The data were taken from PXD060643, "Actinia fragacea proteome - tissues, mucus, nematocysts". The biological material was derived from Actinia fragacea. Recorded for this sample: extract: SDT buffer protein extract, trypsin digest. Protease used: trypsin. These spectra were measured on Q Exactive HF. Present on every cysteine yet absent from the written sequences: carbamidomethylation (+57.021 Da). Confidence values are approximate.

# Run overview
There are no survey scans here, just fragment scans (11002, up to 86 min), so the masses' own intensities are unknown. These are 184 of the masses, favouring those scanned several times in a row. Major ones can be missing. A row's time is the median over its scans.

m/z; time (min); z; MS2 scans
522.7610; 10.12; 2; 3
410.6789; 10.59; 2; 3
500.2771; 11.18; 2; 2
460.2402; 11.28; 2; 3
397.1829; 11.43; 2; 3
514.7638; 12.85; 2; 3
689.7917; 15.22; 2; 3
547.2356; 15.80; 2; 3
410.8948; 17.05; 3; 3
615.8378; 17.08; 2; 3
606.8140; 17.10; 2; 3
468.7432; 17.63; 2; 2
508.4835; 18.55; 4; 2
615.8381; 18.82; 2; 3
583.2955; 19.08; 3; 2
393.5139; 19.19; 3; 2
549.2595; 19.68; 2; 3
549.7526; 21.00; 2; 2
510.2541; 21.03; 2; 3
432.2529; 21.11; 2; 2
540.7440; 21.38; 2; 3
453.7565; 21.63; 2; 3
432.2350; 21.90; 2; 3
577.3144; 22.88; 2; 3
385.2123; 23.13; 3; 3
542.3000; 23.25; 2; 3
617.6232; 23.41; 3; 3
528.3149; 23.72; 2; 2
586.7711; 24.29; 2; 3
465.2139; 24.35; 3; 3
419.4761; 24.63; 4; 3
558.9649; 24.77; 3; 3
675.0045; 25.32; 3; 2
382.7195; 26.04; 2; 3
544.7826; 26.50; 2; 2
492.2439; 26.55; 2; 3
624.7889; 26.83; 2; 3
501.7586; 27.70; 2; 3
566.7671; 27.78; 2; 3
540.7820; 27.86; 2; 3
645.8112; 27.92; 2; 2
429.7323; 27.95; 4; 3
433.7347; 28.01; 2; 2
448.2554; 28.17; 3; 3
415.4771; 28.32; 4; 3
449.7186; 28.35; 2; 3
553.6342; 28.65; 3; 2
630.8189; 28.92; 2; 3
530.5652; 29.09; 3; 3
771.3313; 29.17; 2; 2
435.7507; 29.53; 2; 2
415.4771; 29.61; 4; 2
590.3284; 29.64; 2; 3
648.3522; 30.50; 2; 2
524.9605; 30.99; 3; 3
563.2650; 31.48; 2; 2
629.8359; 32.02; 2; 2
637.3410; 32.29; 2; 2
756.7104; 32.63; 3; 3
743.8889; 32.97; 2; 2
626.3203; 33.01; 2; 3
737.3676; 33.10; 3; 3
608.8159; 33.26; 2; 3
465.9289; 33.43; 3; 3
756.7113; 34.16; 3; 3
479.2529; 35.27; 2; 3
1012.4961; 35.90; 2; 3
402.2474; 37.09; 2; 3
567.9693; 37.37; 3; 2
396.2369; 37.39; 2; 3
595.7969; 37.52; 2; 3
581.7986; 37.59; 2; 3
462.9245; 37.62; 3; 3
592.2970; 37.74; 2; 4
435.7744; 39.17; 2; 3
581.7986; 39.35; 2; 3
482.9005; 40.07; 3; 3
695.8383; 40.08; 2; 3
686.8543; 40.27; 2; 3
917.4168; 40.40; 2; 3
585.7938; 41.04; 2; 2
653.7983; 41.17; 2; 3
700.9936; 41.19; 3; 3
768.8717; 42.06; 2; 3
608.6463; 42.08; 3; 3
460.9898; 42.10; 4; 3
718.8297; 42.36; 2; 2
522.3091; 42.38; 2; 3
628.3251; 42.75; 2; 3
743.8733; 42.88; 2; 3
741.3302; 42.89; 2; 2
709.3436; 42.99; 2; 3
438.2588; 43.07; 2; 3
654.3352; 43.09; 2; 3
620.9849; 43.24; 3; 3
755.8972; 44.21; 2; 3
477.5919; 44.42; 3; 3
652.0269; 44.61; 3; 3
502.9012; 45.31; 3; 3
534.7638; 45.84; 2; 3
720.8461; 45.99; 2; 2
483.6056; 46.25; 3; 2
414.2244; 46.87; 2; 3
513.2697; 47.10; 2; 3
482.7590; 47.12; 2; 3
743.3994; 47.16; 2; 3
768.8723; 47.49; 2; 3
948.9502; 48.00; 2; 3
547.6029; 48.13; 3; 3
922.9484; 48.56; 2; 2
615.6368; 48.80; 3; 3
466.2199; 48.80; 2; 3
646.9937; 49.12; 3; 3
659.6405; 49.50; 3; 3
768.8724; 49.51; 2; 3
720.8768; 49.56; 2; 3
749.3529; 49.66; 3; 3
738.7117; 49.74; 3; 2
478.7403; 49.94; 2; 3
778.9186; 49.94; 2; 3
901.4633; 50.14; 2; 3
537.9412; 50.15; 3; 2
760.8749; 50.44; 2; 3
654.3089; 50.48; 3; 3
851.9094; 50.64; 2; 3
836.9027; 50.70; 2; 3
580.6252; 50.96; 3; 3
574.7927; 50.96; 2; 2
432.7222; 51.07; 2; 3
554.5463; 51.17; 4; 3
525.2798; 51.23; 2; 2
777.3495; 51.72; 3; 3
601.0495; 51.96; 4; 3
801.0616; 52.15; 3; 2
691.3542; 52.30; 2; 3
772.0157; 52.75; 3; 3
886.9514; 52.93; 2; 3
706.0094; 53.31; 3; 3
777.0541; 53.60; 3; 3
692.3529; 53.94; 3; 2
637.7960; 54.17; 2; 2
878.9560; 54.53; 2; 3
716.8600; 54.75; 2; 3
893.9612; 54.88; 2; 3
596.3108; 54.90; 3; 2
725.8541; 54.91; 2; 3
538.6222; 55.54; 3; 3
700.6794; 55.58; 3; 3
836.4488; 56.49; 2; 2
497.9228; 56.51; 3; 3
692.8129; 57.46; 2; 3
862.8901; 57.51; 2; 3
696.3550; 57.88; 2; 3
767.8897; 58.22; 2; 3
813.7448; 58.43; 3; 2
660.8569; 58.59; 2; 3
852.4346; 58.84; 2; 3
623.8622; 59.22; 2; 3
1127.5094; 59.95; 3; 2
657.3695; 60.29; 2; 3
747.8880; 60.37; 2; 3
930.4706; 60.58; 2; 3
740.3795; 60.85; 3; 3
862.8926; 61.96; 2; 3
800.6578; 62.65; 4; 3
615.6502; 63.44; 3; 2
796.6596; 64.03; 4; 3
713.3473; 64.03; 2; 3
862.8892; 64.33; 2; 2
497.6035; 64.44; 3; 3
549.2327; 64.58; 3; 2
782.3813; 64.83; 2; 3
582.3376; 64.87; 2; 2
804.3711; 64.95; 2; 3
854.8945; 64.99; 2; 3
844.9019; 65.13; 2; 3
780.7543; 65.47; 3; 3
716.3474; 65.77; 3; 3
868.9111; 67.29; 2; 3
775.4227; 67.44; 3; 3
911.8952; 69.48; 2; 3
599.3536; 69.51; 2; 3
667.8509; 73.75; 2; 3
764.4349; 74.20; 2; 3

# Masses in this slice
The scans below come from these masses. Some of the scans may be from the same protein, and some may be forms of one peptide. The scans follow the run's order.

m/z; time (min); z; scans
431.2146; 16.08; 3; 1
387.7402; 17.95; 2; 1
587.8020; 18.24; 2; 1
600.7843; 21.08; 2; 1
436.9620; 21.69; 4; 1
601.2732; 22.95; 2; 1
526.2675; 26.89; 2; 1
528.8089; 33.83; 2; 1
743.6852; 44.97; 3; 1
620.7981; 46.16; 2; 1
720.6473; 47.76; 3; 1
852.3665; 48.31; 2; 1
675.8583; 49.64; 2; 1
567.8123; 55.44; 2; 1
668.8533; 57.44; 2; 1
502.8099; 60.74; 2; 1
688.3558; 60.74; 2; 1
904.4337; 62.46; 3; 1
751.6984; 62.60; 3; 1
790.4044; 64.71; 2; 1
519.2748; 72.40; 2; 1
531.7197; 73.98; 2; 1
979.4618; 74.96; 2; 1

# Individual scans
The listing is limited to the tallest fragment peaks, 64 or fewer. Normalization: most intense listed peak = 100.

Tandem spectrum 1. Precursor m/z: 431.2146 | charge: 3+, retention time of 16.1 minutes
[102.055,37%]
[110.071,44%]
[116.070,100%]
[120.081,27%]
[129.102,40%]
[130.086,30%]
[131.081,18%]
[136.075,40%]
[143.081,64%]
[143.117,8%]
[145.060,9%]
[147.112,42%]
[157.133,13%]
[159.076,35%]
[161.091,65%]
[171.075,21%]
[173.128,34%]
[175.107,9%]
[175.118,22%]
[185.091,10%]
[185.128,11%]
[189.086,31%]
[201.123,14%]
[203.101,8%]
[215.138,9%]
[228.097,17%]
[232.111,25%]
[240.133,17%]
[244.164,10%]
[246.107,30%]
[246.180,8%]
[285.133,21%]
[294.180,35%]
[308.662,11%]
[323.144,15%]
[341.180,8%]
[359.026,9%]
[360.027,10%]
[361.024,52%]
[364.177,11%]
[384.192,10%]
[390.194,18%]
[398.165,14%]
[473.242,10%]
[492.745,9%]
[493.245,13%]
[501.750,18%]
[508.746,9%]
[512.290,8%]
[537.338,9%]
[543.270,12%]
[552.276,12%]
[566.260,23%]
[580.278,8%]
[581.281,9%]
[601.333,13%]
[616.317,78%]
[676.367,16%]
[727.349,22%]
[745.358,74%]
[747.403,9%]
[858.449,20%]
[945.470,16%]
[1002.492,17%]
Peptide: STTGSLEGQHFK
How sure: very high, 99%
Identified fragments: 616.317 (y5), 745.358 (y6), 161.091 (a2), 110.071 (imm(H)), 147.112 (y1), 129.102 (y1-H2O), 102.055 (imm(E)), 294.180 (y2), 159.076 (internal TG), 173.128 (internal SL-CO), 189.086 (b2), 130.086 (y1-NH3), 246.107 (internal TGS), 120.081 (imm(F)), 727.349 (y6-H2O), 285.133 (internal HF), 171.075 (b2-H2O), 858.449 (y7), 131.081 (internal TG-CO), 501.750 (y9²⁺), 228.097 (internal TGS-H2O), 1002.492 (y9), 945.470 (y8), 323.144 (internal GQH), 201.123 (internal SL), 552.276 (y10²⁺), 543.270 (y10-H2O²⁺), 364.177 (y6-H2O²⁺), 308.662 (y5²⁺), 473.242 (y8²⁺), 185.091 (internal TT-H2O), 175.107 (internal TT-CO), 145.060 (internal GS), 492.745 (y9-H2O²⁺), 203.101 (internal TT)

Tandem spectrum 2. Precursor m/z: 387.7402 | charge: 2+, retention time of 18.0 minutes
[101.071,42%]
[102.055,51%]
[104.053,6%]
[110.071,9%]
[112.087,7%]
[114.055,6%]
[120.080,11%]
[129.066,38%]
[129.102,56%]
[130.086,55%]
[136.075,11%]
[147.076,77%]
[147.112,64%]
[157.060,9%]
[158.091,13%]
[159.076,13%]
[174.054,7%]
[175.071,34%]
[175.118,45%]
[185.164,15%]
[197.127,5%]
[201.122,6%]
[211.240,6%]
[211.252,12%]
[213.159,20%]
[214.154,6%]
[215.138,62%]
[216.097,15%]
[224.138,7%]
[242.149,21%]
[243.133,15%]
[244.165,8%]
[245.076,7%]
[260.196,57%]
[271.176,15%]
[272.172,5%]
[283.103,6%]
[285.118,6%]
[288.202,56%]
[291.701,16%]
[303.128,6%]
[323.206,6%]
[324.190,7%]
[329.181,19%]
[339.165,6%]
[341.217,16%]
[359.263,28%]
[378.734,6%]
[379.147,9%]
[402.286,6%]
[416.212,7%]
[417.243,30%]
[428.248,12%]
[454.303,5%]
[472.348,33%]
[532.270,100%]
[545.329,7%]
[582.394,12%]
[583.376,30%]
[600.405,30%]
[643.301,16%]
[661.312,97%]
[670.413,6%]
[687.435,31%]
Peptide: SSQLVIK
How sure: high, 95%
Identified fragments: 147.076 (a2), 147.112 (y1), 260.196 (y2), 129.102 (y1-H2O), 130.086 (y1-NH3), 101.071 (imm(Q)), 175.071 (b2), 472.348 (y4), 687.435 (y6), 583.376 (y5-NH3), 600.405 (y5), 359.263 (y3), 329.181 (internal SQL), 341.217 (internal QLV), 428.248 (internal SQLV), 157.060 (b2-H2O), 416.212 (b4), 285.118 (b3-H2O), 303.128 (b3), 378.734 (precursor-H2O²⁺), 670.413 (y6-NH3), 454.303 (internal QLVI)

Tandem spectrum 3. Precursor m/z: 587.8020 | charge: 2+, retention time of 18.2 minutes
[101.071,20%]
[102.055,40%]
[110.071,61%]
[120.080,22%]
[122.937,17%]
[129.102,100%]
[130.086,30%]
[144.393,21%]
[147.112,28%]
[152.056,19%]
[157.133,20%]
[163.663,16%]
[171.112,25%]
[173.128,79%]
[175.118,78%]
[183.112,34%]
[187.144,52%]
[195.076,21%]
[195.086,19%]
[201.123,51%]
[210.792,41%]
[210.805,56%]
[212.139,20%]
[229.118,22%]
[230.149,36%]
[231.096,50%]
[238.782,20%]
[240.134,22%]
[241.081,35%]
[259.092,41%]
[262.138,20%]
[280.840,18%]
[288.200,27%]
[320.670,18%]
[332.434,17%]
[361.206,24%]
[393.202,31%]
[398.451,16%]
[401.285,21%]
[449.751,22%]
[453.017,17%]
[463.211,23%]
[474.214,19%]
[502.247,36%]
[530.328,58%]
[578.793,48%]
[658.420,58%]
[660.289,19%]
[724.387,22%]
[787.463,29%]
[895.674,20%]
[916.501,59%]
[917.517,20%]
Peptide: EEEEKELLR
How sure: very high, 99%
Identified fragments: 175.118 (y1), 916.501 (y7), 658.420 (y5), 530.328 (y4), 231.096 (a2), 578.793 (precursor-H2O²⁺), 259.092 (b2), 102.055 (a1), 241.081 (b2-H2O), 787.463 (y6), 288.200 (y2), 449.751 (y7-H2O²⁺), 401.285 (y3)

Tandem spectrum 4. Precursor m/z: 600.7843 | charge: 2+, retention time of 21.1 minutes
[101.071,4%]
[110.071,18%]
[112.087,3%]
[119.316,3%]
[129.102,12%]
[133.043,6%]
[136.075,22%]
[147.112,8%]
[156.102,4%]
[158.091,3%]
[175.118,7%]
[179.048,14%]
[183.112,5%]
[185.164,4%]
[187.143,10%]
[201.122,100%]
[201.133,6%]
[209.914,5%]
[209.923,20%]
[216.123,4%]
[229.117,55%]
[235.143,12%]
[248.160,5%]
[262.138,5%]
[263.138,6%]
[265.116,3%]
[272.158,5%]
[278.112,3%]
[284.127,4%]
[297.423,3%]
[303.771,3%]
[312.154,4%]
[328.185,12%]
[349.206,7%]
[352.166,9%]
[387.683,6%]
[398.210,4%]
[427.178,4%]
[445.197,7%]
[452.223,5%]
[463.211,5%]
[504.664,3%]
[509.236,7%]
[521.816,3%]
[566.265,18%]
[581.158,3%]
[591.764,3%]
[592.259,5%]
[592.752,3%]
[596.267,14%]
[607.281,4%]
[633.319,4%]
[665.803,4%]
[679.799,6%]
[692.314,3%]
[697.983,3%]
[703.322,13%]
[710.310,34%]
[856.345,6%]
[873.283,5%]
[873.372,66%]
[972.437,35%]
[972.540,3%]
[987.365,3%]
Peptide: DIVYNSCTTK
How sure: very high, 99%
Identified fragments: 201.122 (a2), 873.372 (y7), 229.117 (b2), 972.437 (y8), 710.310 (y6), 136.075 (imm(Y)), 596.267 (y5), 235.143 (internal VY-CO), 328.185 (b3), 129.102 (y1-H2O), 147.112 (y1), 349.206 (y3), 509.236 (y4), 133.043 (imm(C(cam))), 263.138 (internal VY), 856.345 (y7-NH3), 248.160 (y2), 278.112 (internal YN)

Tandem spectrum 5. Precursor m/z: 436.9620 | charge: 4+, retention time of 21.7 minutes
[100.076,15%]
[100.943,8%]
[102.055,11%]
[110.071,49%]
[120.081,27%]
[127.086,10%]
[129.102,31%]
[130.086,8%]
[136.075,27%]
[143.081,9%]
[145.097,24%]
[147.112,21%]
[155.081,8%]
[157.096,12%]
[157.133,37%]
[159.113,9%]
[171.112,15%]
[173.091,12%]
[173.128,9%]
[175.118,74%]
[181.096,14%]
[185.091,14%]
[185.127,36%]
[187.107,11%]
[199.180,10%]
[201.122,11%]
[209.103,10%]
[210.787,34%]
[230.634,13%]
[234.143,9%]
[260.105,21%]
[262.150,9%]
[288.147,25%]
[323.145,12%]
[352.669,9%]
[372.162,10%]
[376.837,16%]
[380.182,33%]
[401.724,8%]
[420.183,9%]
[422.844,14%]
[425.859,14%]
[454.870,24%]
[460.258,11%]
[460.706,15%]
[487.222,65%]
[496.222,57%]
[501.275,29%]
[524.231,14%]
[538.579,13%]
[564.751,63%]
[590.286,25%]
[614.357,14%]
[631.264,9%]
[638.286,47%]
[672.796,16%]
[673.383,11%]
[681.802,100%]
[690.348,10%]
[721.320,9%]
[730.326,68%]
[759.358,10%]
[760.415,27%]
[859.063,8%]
Peptide: IATPSFHASEEDRER
How sure: very high, 99%
Identified fragments: 681.802 (y11²⁺), 175.118 (y1), 730.326 (y12²⁺), 487.222 (y12³⁺), 564.751 (y9²⁺), 496.222 (y8²⁺), 110.071 (imm(H)), 638.286 (y10²⁺), 157.133 (a2), 185.127 (b2), 120.081 (imm(F)), 288.147 (y4²⁺), 145.097 (internal AT-CO), 454.870 (y11³⁺), 672.796 (y11-H2O²⁺), 376.837 (y9³⁺), 460.706 (y7²⁺), 425.859 (y10³⁺), 185.091 (internal PS), 230.634 (y3²⁺), 157.096 (internal PS-CO), 173.091 (internal AT), 460.258 (y3), 102.055 (imm(E)), 209.103 (internal HA), 372.162 (internal SFH), 721.320 (y12-H2O²⁺), 352.669 (y5²⁺), 155.081 (internal AT-H2O)

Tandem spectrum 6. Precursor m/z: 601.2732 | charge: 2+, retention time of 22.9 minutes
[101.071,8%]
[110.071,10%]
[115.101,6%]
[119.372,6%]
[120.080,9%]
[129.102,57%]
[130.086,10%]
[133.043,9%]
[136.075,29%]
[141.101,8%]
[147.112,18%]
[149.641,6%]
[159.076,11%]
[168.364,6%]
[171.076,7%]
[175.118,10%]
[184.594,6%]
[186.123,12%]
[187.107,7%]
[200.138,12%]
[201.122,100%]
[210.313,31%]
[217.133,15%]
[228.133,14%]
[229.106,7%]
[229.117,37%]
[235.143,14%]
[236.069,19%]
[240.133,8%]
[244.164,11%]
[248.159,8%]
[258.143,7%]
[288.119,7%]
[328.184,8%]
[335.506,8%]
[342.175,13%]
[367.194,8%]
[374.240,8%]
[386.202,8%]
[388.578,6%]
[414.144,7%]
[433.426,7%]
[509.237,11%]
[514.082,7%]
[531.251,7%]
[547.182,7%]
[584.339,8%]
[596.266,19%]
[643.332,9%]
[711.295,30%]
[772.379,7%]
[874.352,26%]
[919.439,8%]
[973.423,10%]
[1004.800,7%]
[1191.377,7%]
Compared with scan 4, this peptide measures about 0.98 Da heavier. Recurring here: scan 4's b2, b3, y1, y2, y4 and y5. Moved by the same mass: that scan's y6 to 711.295, y7 to 874.352, y8 to 973.423.
Peptide: DIVYN[Deamidated]SCTTK
How sure: very high, 99%
Identified fragments: 201.122 (a2), 129.102 (y1-H2O), 229.117 (b2), 711.295 (y6), 136.075 (imm(Y)), 874.352 (y7), 596.266 (y5), 147.112 (y1), 509.237 (y4), 130.086 (y1-NH3), 973.423 (y8), 133.043 (imm(C(cam))), 248.159 (y2), 328.184 (b3)

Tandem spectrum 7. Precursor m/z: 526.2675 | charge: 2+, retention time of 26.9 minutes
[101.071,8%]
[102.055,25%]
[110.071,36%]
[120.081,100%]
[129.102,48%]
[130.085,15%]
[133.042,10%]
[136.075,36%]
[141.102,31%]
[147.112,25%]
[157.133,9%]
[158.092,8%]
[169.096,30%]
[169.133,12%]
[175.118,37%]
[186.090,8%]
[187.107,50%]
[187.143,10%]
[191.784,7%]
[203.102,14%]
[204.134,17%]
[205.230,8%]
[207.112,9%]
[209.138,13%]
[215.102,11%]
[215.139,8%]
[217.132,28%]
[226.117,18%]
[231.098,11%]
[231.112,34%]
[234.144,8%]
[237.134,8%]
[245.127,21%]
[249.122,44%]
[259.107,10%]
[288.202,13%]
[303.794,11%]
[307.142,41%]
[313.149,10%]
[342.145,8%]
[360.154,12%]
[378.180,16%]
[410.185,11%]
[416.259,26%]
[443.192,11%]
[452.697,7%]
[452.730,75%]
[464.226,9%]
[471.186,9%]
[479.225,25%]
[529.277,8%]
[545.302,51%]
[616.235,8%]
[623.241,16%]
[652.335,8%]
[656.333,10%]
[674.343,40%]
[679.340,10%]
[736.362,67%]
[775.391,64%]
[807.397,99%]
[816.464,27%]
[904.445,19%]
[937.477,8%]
Peptide: FPAGSITACK
How sure: very high, 99%
Identified fragments: 120.081 (imm(F)), 807.397 (y8), 452.730 (y9²⁺), 736.362 (y7), 129.102 (y1-H2O), 307.142 (y2), 674.343 (b7), 217.132 (a2), 147.112 (y1), 479.225 (y4), 245.127 (b2), 904.445 (y9), 226.117 (internal PAG), 378.180 (y3), 130.085 (y1-NH3), 679.340 (y6), 313.149 (internal PAGS), 656.333 (b7-H2O), 133.042 (imm(C(cam)))

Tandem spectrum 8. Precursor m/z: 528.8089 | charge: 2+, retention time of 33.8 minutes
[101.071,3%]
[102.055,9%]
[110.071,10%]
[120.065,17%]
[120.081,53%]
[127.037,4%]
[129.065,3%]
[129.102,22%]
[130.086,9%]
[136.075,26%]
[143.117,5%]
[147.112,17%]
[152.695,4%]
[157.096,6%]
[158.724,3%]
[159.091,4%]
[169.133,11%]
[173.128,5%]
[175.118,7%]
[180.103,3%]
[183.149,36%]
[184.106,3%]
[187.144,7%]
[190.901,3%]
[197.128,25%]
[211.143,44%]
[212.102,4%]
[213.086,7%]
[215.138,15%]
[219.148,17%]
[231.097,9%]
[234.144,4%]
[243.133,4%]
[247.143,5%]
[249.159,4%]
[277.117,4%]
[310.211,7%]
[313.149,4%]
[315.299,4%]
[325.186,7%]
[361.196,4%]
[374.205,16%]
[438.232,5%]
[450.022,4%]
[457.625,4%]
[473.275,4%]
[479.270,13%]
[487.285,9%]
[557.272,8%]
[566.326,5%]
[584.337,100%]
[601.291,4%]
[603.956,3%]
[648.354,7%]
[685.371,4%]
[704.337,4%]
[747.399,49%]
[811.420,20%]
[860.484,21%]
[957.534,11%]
Peptide: VPLYPPSGVK
How sure: very high, 99%
Identified fragments: 584.337 (y6), 747.399 (y7), 211.143 (internal PL), 183.149 (internal PL-CO), 136.075 (imm(Y)), 197.128 (b2), 129.102 (y1-H2O), 860.484 (y8), 147.112 (y1), 374.205 (y7²⁺), 479.270 (y9²⁺), 169.133 (a2), 957.534 (y9), 487.285 (y5), 130.086 (y1-NH3), 310.211 (b3), 157.096 (internal GV), 438.232 (internal PPSGV), 566.326 (y6-H2O), 473.275 (b4)

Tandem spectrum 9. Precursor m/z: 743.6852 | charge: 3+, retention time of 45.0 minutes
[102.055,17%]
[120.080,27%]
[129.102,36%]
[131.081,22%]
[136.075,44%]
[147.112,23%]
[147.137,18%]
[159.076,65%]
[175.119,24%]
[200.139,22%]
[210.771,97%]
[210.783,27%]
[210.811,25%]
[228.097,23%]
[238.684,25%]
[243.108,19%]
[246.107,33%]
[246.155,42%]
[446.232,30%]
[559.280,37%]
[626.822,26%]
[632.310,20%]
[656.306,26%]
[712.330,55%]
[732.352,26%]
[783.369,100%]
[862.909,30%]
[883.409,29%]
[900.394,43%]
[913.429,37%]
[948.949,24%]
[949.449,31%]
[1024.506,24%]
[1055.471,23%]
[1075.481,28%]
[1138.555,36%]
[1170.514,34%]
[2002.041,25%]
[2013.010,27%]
Peptide: TGSSATEDQTLNQIAHEAEAR
How sure: very high, 99%
Identified fragments: 783.369 (y7), 159.076 (b2), 712.330 (y6), 246.155 (y2), 913.429 (y16²⁺), 1138.555 (y10), 246.107 (b3), 949.449 (y17²⁺+i), 446.232 (y4), 862.909 (y15²⁺), 175.119 (y1), 1024.506 (y9), 948.949 (y17²⁺), 228.097 (b3-H2O), 131.081 (a2), 243.108 (internal NQ), 102.055 (imm(E))

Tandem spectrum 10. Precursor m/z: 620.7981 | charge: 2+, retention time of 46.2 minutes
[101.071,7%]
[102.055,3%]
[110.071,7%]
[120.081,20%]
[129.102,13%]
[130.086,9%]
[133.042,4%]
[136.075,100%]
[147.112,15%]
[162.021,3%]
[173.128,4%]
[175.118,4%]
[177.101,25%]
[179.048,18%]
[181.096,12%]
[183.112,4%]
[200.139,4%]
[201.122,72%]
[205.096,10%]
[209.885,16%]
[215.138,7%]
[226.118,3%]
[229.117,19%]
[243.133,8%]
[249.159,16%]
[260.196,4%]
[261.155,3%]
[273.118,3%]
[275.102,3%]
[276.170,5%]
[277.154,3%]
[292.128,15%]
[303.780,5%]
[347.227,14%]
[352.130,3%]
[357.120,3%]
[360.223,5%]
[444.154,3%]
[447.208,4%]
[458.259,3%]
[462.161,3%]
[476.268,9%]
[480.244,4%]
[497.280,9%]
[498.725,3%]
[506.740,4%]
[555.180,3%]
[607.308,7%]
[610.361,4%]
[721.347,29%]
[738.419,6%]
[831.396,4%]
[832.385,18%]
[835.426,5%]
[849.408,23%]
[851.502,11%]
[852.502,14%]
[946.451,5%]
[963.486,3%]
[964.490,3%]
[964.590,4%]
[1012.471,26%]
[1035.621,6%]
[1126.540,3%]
Peptide: DLYQNMESIK
How sure: very high, 99%
Identified fragments: 136.075 (imm(Y)), 201.122 (a2), 721.347 (y6), 1012.471 (y8), 849.408 (y7), 229.117 (b2), 832.385 (y7-NH3), 249.159 (internal LY-CO), 147.112 (y1), 292.128 (internal YQ), 347.227 (y3), 129.102 (y1-H2O), 476.268 (y4), 130.086 (y1-NH3), 607.308 (y5), 101.071 (imm(Q)), 831.396 (y7-H2O), 506.740 (y8²⁺), 260.196 (y2), 458.259 (y4-H2O), 277.154 (internal LY), 102.055 (imm(E)), 462.161 (internal NMES)

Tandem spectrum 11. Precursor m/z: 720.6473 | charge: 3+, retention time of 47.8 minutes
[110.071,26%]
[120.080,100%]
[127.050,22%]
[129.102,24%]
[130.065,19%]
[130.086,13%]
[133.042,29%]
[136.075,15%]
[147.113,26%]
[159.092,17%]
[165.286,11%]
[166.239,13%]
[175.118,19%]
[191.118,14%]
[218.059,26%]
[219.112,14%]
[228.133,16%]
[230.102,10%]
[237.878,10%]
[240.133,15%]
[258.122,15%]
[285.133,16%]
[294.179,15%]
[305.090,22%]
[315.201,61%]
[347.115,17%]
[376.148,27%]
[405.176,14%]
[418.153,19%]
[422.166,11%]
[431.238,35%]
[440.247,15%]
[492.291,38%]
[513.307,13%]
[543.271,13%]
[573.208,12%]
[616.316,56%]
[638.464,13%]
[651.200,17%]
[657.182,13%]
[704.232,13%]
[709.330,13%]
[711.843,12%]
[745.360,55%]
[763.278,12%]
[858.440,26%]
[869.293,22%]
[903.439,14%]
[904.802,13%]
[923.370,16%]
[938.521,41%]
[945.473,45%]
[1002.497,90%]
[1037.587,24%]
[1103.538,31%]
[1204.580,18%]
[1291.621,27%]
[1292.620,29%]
Relative to scan 1, the neutral mass is about 868.30 Da heavier. Recurring here: scan 1's y1, y2, y5, y6, y7, y8 and y9.
Peptide: CGSCWAFSTTGSLEGQHFK
How sure: very high, 99%
Identified fragments: 120.080 (imm(F)), 1002.497 (y9), 616.316 (y5), 745.360 (y6), 945.473 (y8), 431.238 (y3), 1103.538 (y10), 1292.620 (y12+i), 133.042 (a1), 1291.621 (y12), 858.440 (y7), 218.059 (b2), 147.113 (y1), 110.071 (imm(H)), 129.102 (y1-H2O), 305.090 (b3), 869.293 (b7), 418.153 (internal CWA), 1204.580 (y11), 159.092 (imm(W)), 651.200 (b5), 347.115 (internal CW), 285.133 (internal HF), 258.122 (internal WA), 294.179 (y2), 219.112 (internal AF), 191.118 (internal AF-CO), 543.271 (y10-H2O²⁺), 704.232 (b6-H2O), 130.086 (y1-NH3)

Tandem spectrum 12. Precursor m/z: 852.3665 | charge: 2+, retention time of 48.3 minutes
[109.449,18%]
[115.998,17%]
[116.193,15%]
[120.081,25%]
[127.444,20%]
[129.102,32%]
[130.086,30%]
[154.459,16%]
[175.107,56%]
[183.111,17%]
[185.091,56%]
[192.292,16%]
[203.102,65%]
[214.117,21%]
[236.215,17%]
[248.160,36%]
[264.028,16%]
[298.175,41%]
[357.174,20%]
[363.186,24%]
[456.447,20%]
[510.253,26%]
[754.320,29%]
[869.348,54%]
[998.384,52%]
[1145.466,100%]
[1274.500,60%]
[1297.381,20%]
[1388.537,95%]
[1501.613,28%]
Peptide: TTINEFEDDEFDTK
How sure: very high, 99%
Identified fragments: 1145.466 (y9), 1388.537 (y11), 203.102 (b2), 1274.500 (y10), 175.107 (a2), 185.091 (b2-H2O), 869.348 (y7), 998.384 (y8), 298.175 (b3-H2O), 248.160 (y2), 129.102 (y1-H2O), 130.086 (y1-NH3), 754.320 (y6), 1501.613 (y12), 510.253 (y4), 120.081 (imm(F)), 363.186 (y3), 357.174 (internal INE)

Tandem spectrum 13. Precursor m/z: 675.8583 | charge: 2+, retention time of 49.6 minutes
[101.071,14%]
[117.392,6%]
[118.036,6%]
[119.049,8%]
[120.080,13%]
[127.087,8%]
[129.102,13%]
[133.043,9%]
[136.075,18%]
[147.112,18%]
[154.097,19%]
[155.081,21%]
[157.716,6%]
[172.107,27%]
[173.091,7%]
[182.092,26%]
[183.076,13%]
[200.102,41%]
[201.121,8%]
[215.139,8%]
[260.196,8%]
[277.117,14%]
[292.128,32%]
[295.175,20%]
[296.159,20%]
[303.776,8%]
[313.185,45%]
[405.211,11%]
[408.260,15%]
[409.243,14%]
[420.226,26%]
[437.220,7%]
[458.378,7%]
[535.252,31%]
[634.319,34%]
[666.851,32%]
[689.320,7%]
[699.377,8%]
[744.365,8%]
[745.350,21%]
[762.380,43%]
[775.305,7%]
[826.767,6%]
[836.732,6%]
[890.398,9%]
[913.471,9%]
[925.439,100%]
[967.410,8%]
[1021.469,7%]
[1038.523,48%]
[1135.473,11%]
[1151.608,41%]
Peptide: QALLYQVDCLK
How sure: very high, 99%
Identified fragments: 925.439 (y7), 1038.523 (y8), 313.185 (b3), 762.380 (y6), 1151.608 (y9), 200.102 (b2), 634.319 (y5), 666.851 (precursor-H2O²⁺), 292.128 (internal YQ), 535.252 (y4), 172.107 (a2), 182.092 (b2-H2O), 420.226 (y3), 745.350 (y6-NH3), 295.175 (b3-H2O), 296.159 (b3-NH3), 136.075 (imm(Y)), 147.112 (y1), 408.260 (b4-H2O), 101.071 (a1), 409.243 (b4-NH3), 183.076 (b2-NH3), 129.102 (y1-H2O), 405.211 (internal LYQ), 913.471 (b8-H2O), 133.043 (imm(C(cam))), 260.196 (y2), 699.377 (b6-H2O), 744.365 (y6-H2O)

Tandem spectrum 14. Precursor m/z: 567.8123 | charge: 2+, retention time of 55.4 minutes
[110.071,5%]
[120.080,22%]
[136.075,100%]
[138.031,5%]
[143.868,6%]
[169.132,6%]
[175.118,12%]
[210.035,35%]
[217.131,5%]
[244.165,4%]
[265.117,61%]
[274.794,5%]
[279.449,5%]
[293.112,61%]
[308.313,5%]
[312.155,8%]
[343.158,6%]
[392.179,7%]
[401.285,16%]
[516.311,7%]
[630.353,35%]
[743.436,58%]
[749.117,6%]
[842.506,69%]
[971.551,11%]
Peptide: YEVLNDILR
How sure: very high, 99%
Identified fragments: 136.075 (imm(Y)), 842.506 (y7), 293.112 (b2), 265.117 (a2), 743.436 (y6), 630.353 (y5), 401.285 (y3), 175.118 (y1), 971.551 (y8), 392.179 (b3), 516.311 (y4), 343.158 (internal LND)

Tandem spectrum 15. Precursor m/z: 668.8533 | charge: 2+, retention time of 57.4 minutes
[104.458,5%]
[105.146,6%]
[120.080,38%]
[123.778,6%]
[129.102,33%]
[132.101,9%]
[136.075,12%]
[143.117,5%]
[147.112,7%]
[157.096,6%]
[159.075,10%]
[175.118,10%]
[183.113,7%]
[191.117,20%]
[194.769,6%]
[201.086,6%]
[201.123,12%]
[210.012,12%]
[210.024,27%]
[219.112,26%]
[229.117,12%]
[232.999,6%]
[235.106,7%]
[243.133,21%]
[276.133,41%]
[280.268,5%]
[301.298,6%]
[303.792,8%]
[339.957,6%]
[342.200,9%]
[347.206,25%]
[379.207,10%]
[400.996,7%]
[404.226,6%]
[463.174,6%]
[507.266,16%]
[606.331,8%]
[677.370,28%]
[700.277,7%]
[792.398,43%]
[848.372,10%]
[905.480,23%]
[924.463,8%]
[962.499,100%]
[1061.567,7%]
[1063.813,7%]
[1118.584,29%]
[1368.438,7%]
Peptide: FAGVGLDAVQGFR
How sure: very high, 99%
Identified fragments: 962.499 (y9), 792.398 (y7), 276.133 (b3), 120.080 (imm(F)), 129.102 (internal GV-CO), 1118.584 (y11), 677.370 (y6), 219.112 (b2), 905.480 (y8), 191.117 (a2), 507.266 (y4), 229.117 (internal LD), 201.123 (internal LD-CO), 379.207 (y3), 175.118 (y1), 606.331 (y5), 1061.567 (y10), 157.096 (internal GV)

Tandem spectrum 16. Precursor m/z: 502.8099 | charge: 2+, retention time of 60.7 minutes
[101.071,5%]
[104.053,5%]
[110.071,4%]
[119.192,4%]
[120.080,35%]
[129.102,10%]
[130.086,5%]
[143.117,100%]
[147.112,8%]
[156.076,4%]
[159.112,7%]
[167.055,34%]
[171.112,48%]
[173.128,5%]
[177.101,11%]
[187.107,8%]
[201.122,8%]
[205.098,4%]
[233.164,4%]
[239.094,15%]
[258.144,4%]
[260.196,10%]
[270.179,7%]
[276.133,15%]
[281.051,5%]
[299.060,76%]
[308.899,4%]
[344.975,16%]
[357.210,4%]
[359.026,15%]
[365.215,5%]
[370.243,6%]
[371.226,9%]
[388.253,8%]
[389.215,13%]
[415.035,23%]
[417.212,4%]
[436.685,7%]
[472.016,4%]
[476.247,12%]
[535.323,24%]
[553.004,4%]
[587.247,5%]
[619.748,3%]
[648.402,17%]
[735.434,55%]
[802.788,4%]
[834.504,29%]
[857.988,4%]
Peptide: GIVSLFQIK
How sure: very high, 99%
Identified fragments: 143.117 (a2), 735.434 (y6), 171.112 (b2), 120.080 (imm(F)), 834.504 (y7), 535.323 (y4), 648.402 (y5), 276.133 (internal FQ), 389.215 (internal LFQ), 476.247 (internal SLFQ), 260.196 (y2), 129.102 (y1-H2O), 371.226 (y3-NH3), 147.112 (y1), 388.253 (y3), 187.107 (internal VS), 201.122 (internal SL), 270.179 (b3), 159.112 (internal VS-CO), 370.243 (y3-H2O), 173.128 (internal SL-CO), 130.086 (y1-NH3), 101.071 (imm(Q)), 357.210 (b4)

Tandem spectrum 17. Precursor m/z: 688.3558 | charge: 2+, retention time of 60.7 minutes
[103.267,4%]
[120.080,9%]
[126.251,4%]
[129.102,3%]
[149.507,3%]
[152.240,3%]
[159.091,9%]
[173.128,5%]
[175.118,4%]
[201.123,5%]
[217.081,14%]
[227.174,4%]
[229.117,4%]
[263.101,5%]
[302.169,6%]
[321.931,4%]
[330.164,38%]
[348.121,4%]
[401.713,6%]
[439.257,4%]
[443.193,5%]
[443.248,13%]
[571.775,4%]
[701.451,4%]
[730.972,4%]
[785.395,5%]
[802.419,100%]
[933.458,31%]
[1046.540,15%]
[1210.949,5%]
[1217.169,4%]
Peptide: TDILMPLANTMR
How sure: high, 90%
Identified fragments: 802.419 (y7), 330.164 (b3), 933.458 (y8), 1046.540 (y9), 217.081 (b2), 443.248 (b4), 302.169 (a3), 401.713 (y7²⁺), 785.395 (y7-NH3), 201.123 (internal DI-CO), 175.118 (y1), 227.174 (internal IL), 229.117 (internal DI)

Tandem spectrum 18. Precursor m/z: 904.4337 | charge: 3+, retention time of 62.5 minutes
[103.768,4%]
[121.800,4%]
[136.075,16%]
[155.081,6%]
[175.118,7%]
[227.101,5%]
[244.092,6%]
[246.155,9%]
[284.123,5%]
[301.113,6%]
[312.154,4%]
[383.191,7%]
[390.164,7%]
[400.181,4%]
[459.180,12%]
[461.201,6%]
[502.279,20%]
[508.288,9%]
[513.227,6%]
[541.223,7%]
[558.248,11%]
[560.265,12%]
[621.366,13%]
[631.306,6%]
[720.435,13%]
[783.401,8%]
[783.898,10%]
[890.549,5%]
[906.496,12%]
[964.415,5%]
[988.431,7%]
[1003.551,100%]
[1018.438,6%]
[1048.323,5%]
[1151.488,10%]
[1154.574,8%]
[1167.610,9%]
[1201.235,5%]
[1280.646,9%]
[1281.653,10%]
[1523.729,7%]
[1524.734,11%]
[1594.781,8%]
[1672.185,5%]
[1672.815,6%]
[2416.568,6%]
Peptide: ASN[Deamidated]GQVPEYAVAGGENYPGEVLYVAR
How sure: high, 90%
Identified fragments: 1003.551 (y9), 502.279 (y9²⁺), 136.075 (imm(Y)), 720.435 (y6), 621.366 (y5), 560.265 (internal PEYAV), 459.180 (b5), 906.496 (y8), 558.248 (b6), 1524.734 (y14+i), 1281.653 (y11+i), 508.288 (y4), 246.155 (y2), 1280.646 (y11), 1594.781 (y15), 541.223 (b6-NH3), 383.191 (internal PGEV), 1523.729 (y14), 390.164 (internal PEY), 175.118 (y1), 1018.438 (b10), 461.201 (internal PEYA), 155.081 (internal PG), 631.306 (internal PEYAVA), 301.113 (internal N[Deamidated]GQ), 244.092 (internal EN), 284.123 (internal PGE), 227.101 (internal PE), 400.181 (internal N[Deamidated]GQV)

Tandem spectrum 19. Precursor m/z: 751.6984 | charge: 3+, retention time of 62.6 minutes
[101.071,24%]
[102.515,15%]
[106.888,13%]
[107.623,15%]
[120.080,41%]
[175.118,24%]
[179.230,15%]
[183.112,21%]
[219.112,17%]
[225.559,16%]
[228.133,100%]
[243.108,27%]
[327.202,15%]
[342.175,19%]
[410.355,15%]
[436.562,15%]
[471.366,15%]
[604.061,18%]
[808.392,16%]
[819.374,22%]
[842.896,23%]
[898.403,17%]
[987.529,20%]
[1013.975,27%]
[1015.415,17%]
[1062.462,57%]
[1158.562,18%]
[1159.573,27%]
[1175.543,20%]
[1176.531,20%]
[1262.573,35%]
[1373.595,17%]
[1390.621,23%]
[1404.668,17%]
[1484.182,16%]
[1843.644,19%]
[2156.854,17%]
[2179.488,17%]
Peptide: LNVNQFFQSLNEEEEEKR
How sure: very high, 99%
Identified fragments: 228.133 (b2), 1062.462 (y8), 120.080 (imm(F)), 1262.573 (y10), 243.108 (internal NQ), 101.071 (imm(Q)), 175.118 (y1), 1390.621 (y11), 842.896 (y13²⁺), 819.374 (y6), 1175.543 (y9), 342.175 (internal VNQ), 1373.595 (y11-NH3), 898.403 (y14-NH3²⁺), 327.202 (b3)

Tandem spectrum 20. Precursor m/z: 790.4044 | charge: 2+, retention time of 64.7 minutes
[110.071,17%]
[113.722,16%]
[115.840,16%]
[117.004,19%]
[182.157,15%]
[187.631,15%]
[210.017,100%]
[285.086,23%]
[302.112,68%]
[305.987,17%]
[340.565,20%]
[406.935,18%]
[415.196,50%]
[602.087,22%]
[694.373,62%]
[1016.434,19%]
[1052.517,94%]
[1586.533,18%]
Peptide: WDLISAEAPSLYSK
How sure: high, 90%
Identified fragments: 1052.517 (y10), 302.112 (b2), 694.373 (y6), 415.196 (b3)

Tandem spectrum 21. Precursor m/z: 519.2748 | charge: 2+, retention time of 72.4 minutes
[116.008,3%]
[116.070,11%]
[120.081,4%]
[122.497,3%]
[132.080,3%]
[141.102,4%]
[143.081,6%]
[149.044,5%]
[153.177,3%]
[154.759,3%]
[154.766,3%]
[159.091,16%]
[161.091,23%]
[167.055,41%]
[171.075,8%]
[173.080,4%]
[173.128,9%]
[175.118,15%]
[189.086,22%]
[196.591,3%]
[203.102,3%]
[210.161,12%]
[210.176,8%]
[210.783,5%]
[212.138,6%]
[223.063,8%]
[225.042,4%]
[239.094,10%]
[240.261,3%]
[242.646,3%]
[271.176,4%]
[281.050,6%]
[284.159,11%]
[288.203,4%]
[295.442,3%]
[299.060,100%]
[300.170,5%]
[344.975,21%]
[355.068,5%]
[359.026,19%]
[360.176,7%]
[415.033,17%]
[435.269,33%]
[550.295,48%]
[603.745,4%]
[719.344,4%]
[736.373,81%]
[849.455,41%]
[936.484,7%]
Peptide: TSLWDFIR
How sure: very high, 99%
Identified fragments: 736.373 (y5), 550.295 (y4), 849.455 (y6), 435.269 (y3), 161.091 (a2), 189.086 (b2), 159.091 (imm(W)), 175.118 (y1), 284.159 (b3-H2O), 171.075 (b2-H2O), 936.484 (y7), 360.176 (y5-NH3²⁺), 300.170 (internal LW), 271.176 (y2-NH3), 288.203 (y2), 719.344 (y5-NH3), 120.081 (imm(F))

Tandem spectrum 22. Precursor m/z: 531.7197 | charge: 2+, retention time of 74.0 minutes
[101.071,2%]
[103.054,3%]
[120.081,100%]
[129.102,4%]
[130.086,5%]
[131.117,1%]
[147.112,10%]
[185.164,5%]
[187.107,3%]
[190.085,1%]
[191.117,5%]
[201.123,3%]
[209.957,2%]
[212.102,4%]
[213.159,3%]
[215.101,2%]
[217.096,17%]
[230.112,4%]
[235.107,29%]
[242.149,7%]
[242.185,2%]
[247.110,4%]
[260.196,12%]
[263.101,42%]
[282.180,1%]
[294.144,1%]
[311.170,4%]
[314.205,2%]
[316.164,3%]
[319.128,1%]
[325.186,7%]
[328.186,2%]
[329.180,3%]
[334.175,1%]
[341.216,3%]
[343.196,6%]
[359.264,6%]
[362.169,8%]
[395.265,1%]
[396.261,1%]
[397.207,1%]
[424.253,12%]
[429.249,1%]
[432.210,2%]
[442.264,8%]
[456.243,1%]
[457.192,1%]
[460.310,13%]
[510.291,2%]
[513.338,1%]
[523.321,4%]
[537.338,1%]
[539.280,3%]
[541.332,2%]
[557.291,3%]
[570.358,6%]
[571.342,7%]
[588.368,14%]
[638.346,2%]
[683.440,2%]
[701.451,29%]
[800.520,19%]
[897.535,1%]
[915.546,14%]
Peptide: unassigned

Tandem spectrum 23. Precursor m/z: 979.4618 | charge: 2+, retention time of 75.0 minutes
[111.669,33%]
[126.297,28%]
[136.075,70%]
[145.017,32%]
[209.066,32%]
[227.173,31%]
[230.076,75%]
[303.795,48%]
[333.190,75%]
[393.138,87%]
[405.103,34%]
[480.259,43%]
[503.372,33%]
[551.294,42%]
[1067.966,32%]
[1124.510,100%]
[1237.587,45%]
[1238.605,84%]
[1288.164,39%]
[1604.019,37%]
Peptide: NDYTNLLSDEEIAFWK
How sure: high, 90%
Identified fragments: 1124.510 (y9), 393.138 (b3), 230.076 (b2), 333.190 (y2), 136.075 (imm(Y)), 480.259 (y3), 551.294 (y4), 227.173 (internal LL)

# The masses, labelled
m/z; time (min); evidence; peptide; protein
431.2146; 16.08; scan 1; STTGSLEGQHFK; Cathepsin L1-like (A0A6P8I1L2)
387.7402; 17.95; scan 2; SSQLVIK; Uncharacterized protein LOC116290940 isoform X2 (A0A6P8HMQ2)
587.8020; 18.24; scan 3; EEEEKELLR; Trichohyalin-like isoform X1 (A0A6P8IMB6)
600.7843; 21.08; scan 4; DIVYNSCTTK; Epididymal sperm-binding protein 1-like (A0A6P8HCV8)
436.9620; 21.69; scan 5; IATPSFHASEEDRER; Trichohyalin-like isoform X1 (A0A6P8IMB6)
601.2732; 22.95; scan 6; DIVYN[Deamidated]SCTTK; Epididymal sperm-binding protein 1-like (A0A6P8HCV8)
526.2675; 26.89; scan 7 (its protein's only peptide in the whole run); FPAGSITACK; Uncharacterized protein LOC116295562 (A0A6P8I367) (rests on one peptide)
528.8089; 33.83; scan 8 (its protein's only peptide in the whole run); VPLYPPSGVK; Retinoid-inducible serine carboxypeptidase (A0A6P8I3Y2) (rests on one peptide)
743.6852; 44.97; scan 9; TGSSATEDQTLNQIAHEAEAR; Leucine-rich repeat flightless-interacting protein 2-like (A0A6P8HS56)
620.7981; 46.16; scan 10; DLYQNMESIK; Uncharacterized protein LOC116290940 isoform X2 (A0A6P8HMQ2)
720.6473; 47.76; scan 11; CGSCWAFSTTGSLEGQHFK; Cathepsin L1-like (A0A6P8I1L2)
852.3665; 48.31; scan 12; TTINEFEDDEFDTK; Trichohyalin-like isoform X1 (A0A6P8IMB6)
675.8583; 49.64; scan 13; QALLYQVDCLK; Leucine-rich repeat flightless-interacting protein 2-like (A0A6P8HS56)
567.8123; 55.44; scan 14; YEVLNDILR; RNA-binding protein RO60 (A0A6P8HZQ9)
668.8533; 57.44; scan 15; FAGVGLDAVQGFR; Uncharacterized protein LOC116291996 (A0A6P8HGW9)
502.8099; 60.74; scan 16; GIVSLFQIK; Uncharacterized protein LOC116290940 isoform X2 (A0A6P8HMQ2)
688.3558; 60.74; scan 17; TDILMPLANTMR; Uncharacterized protein LOC116290940 isoform X2 (A0A6P8HMQ2)
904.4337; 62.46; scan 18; ASN[Deamidated]GQVPEYAVAGGENYPGEVLYVAR; Natterin-4-like (A0A6P8IY19)
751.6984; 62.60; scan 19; LNVNQFFQSLNEEEEEKR; Trichohyalin-like isoform X1 (A0A6P8IMB6)
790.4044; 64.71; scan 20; WDLISAEAPSLYSK; Uncharacterized protein LOC116290940 isoform X2 (A0A6P8HMQ2)
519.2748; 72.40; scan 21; TSLWDFIR; Uncharacterized protein LOC116290940 isoform X2 (A0A6P8HMQ2)
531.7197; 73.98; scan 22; unknown; -
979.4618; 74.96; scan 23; NDYTNLLSDEEIAFWK; Uncharacterized protein LOC116290940 isoform X2 (A0A6P8HMQ2)

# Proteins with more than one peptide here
- Scans 1 and 11: 2 peptides of Cathepsin L1-like (LOC116295158, A0A6P8I1L2, Actinia tenebrosa). These scans cover residues 136-154 of its 331 residues.
- Scans 2, 10, 16, 17, 20, 21 and 23: 7 peptides of Uncharacterized protein LOC116290940 isoform X2 (LOC116290940, A0A6P8HMQ2, Actinia tenebrosa). These scans cover residues 120-135, 167-175, 238-247, 373-386, 623-634, 763-770 and 1590-1596 of its 1763 residues.
- Scans 3, 5, 12 and 19: 4 peptides of Trichohyalin-like isoform X1 (LOC116302387, A0A6P8IMB6, Actinia tenebrosa). These scans cover residues 1216-1230, 1264-1277, 2218-2226 and 2299-2316 of its 2645 residues.
- Scans 9 and 13: 2 peptides of Leucine-rich repeat flightless-interacting protein 2-like (LOC116294515, A0A6P8HS56, Actinia tenebrosa). These scans cover residues 14-34 and 134-144 of its 386 residues.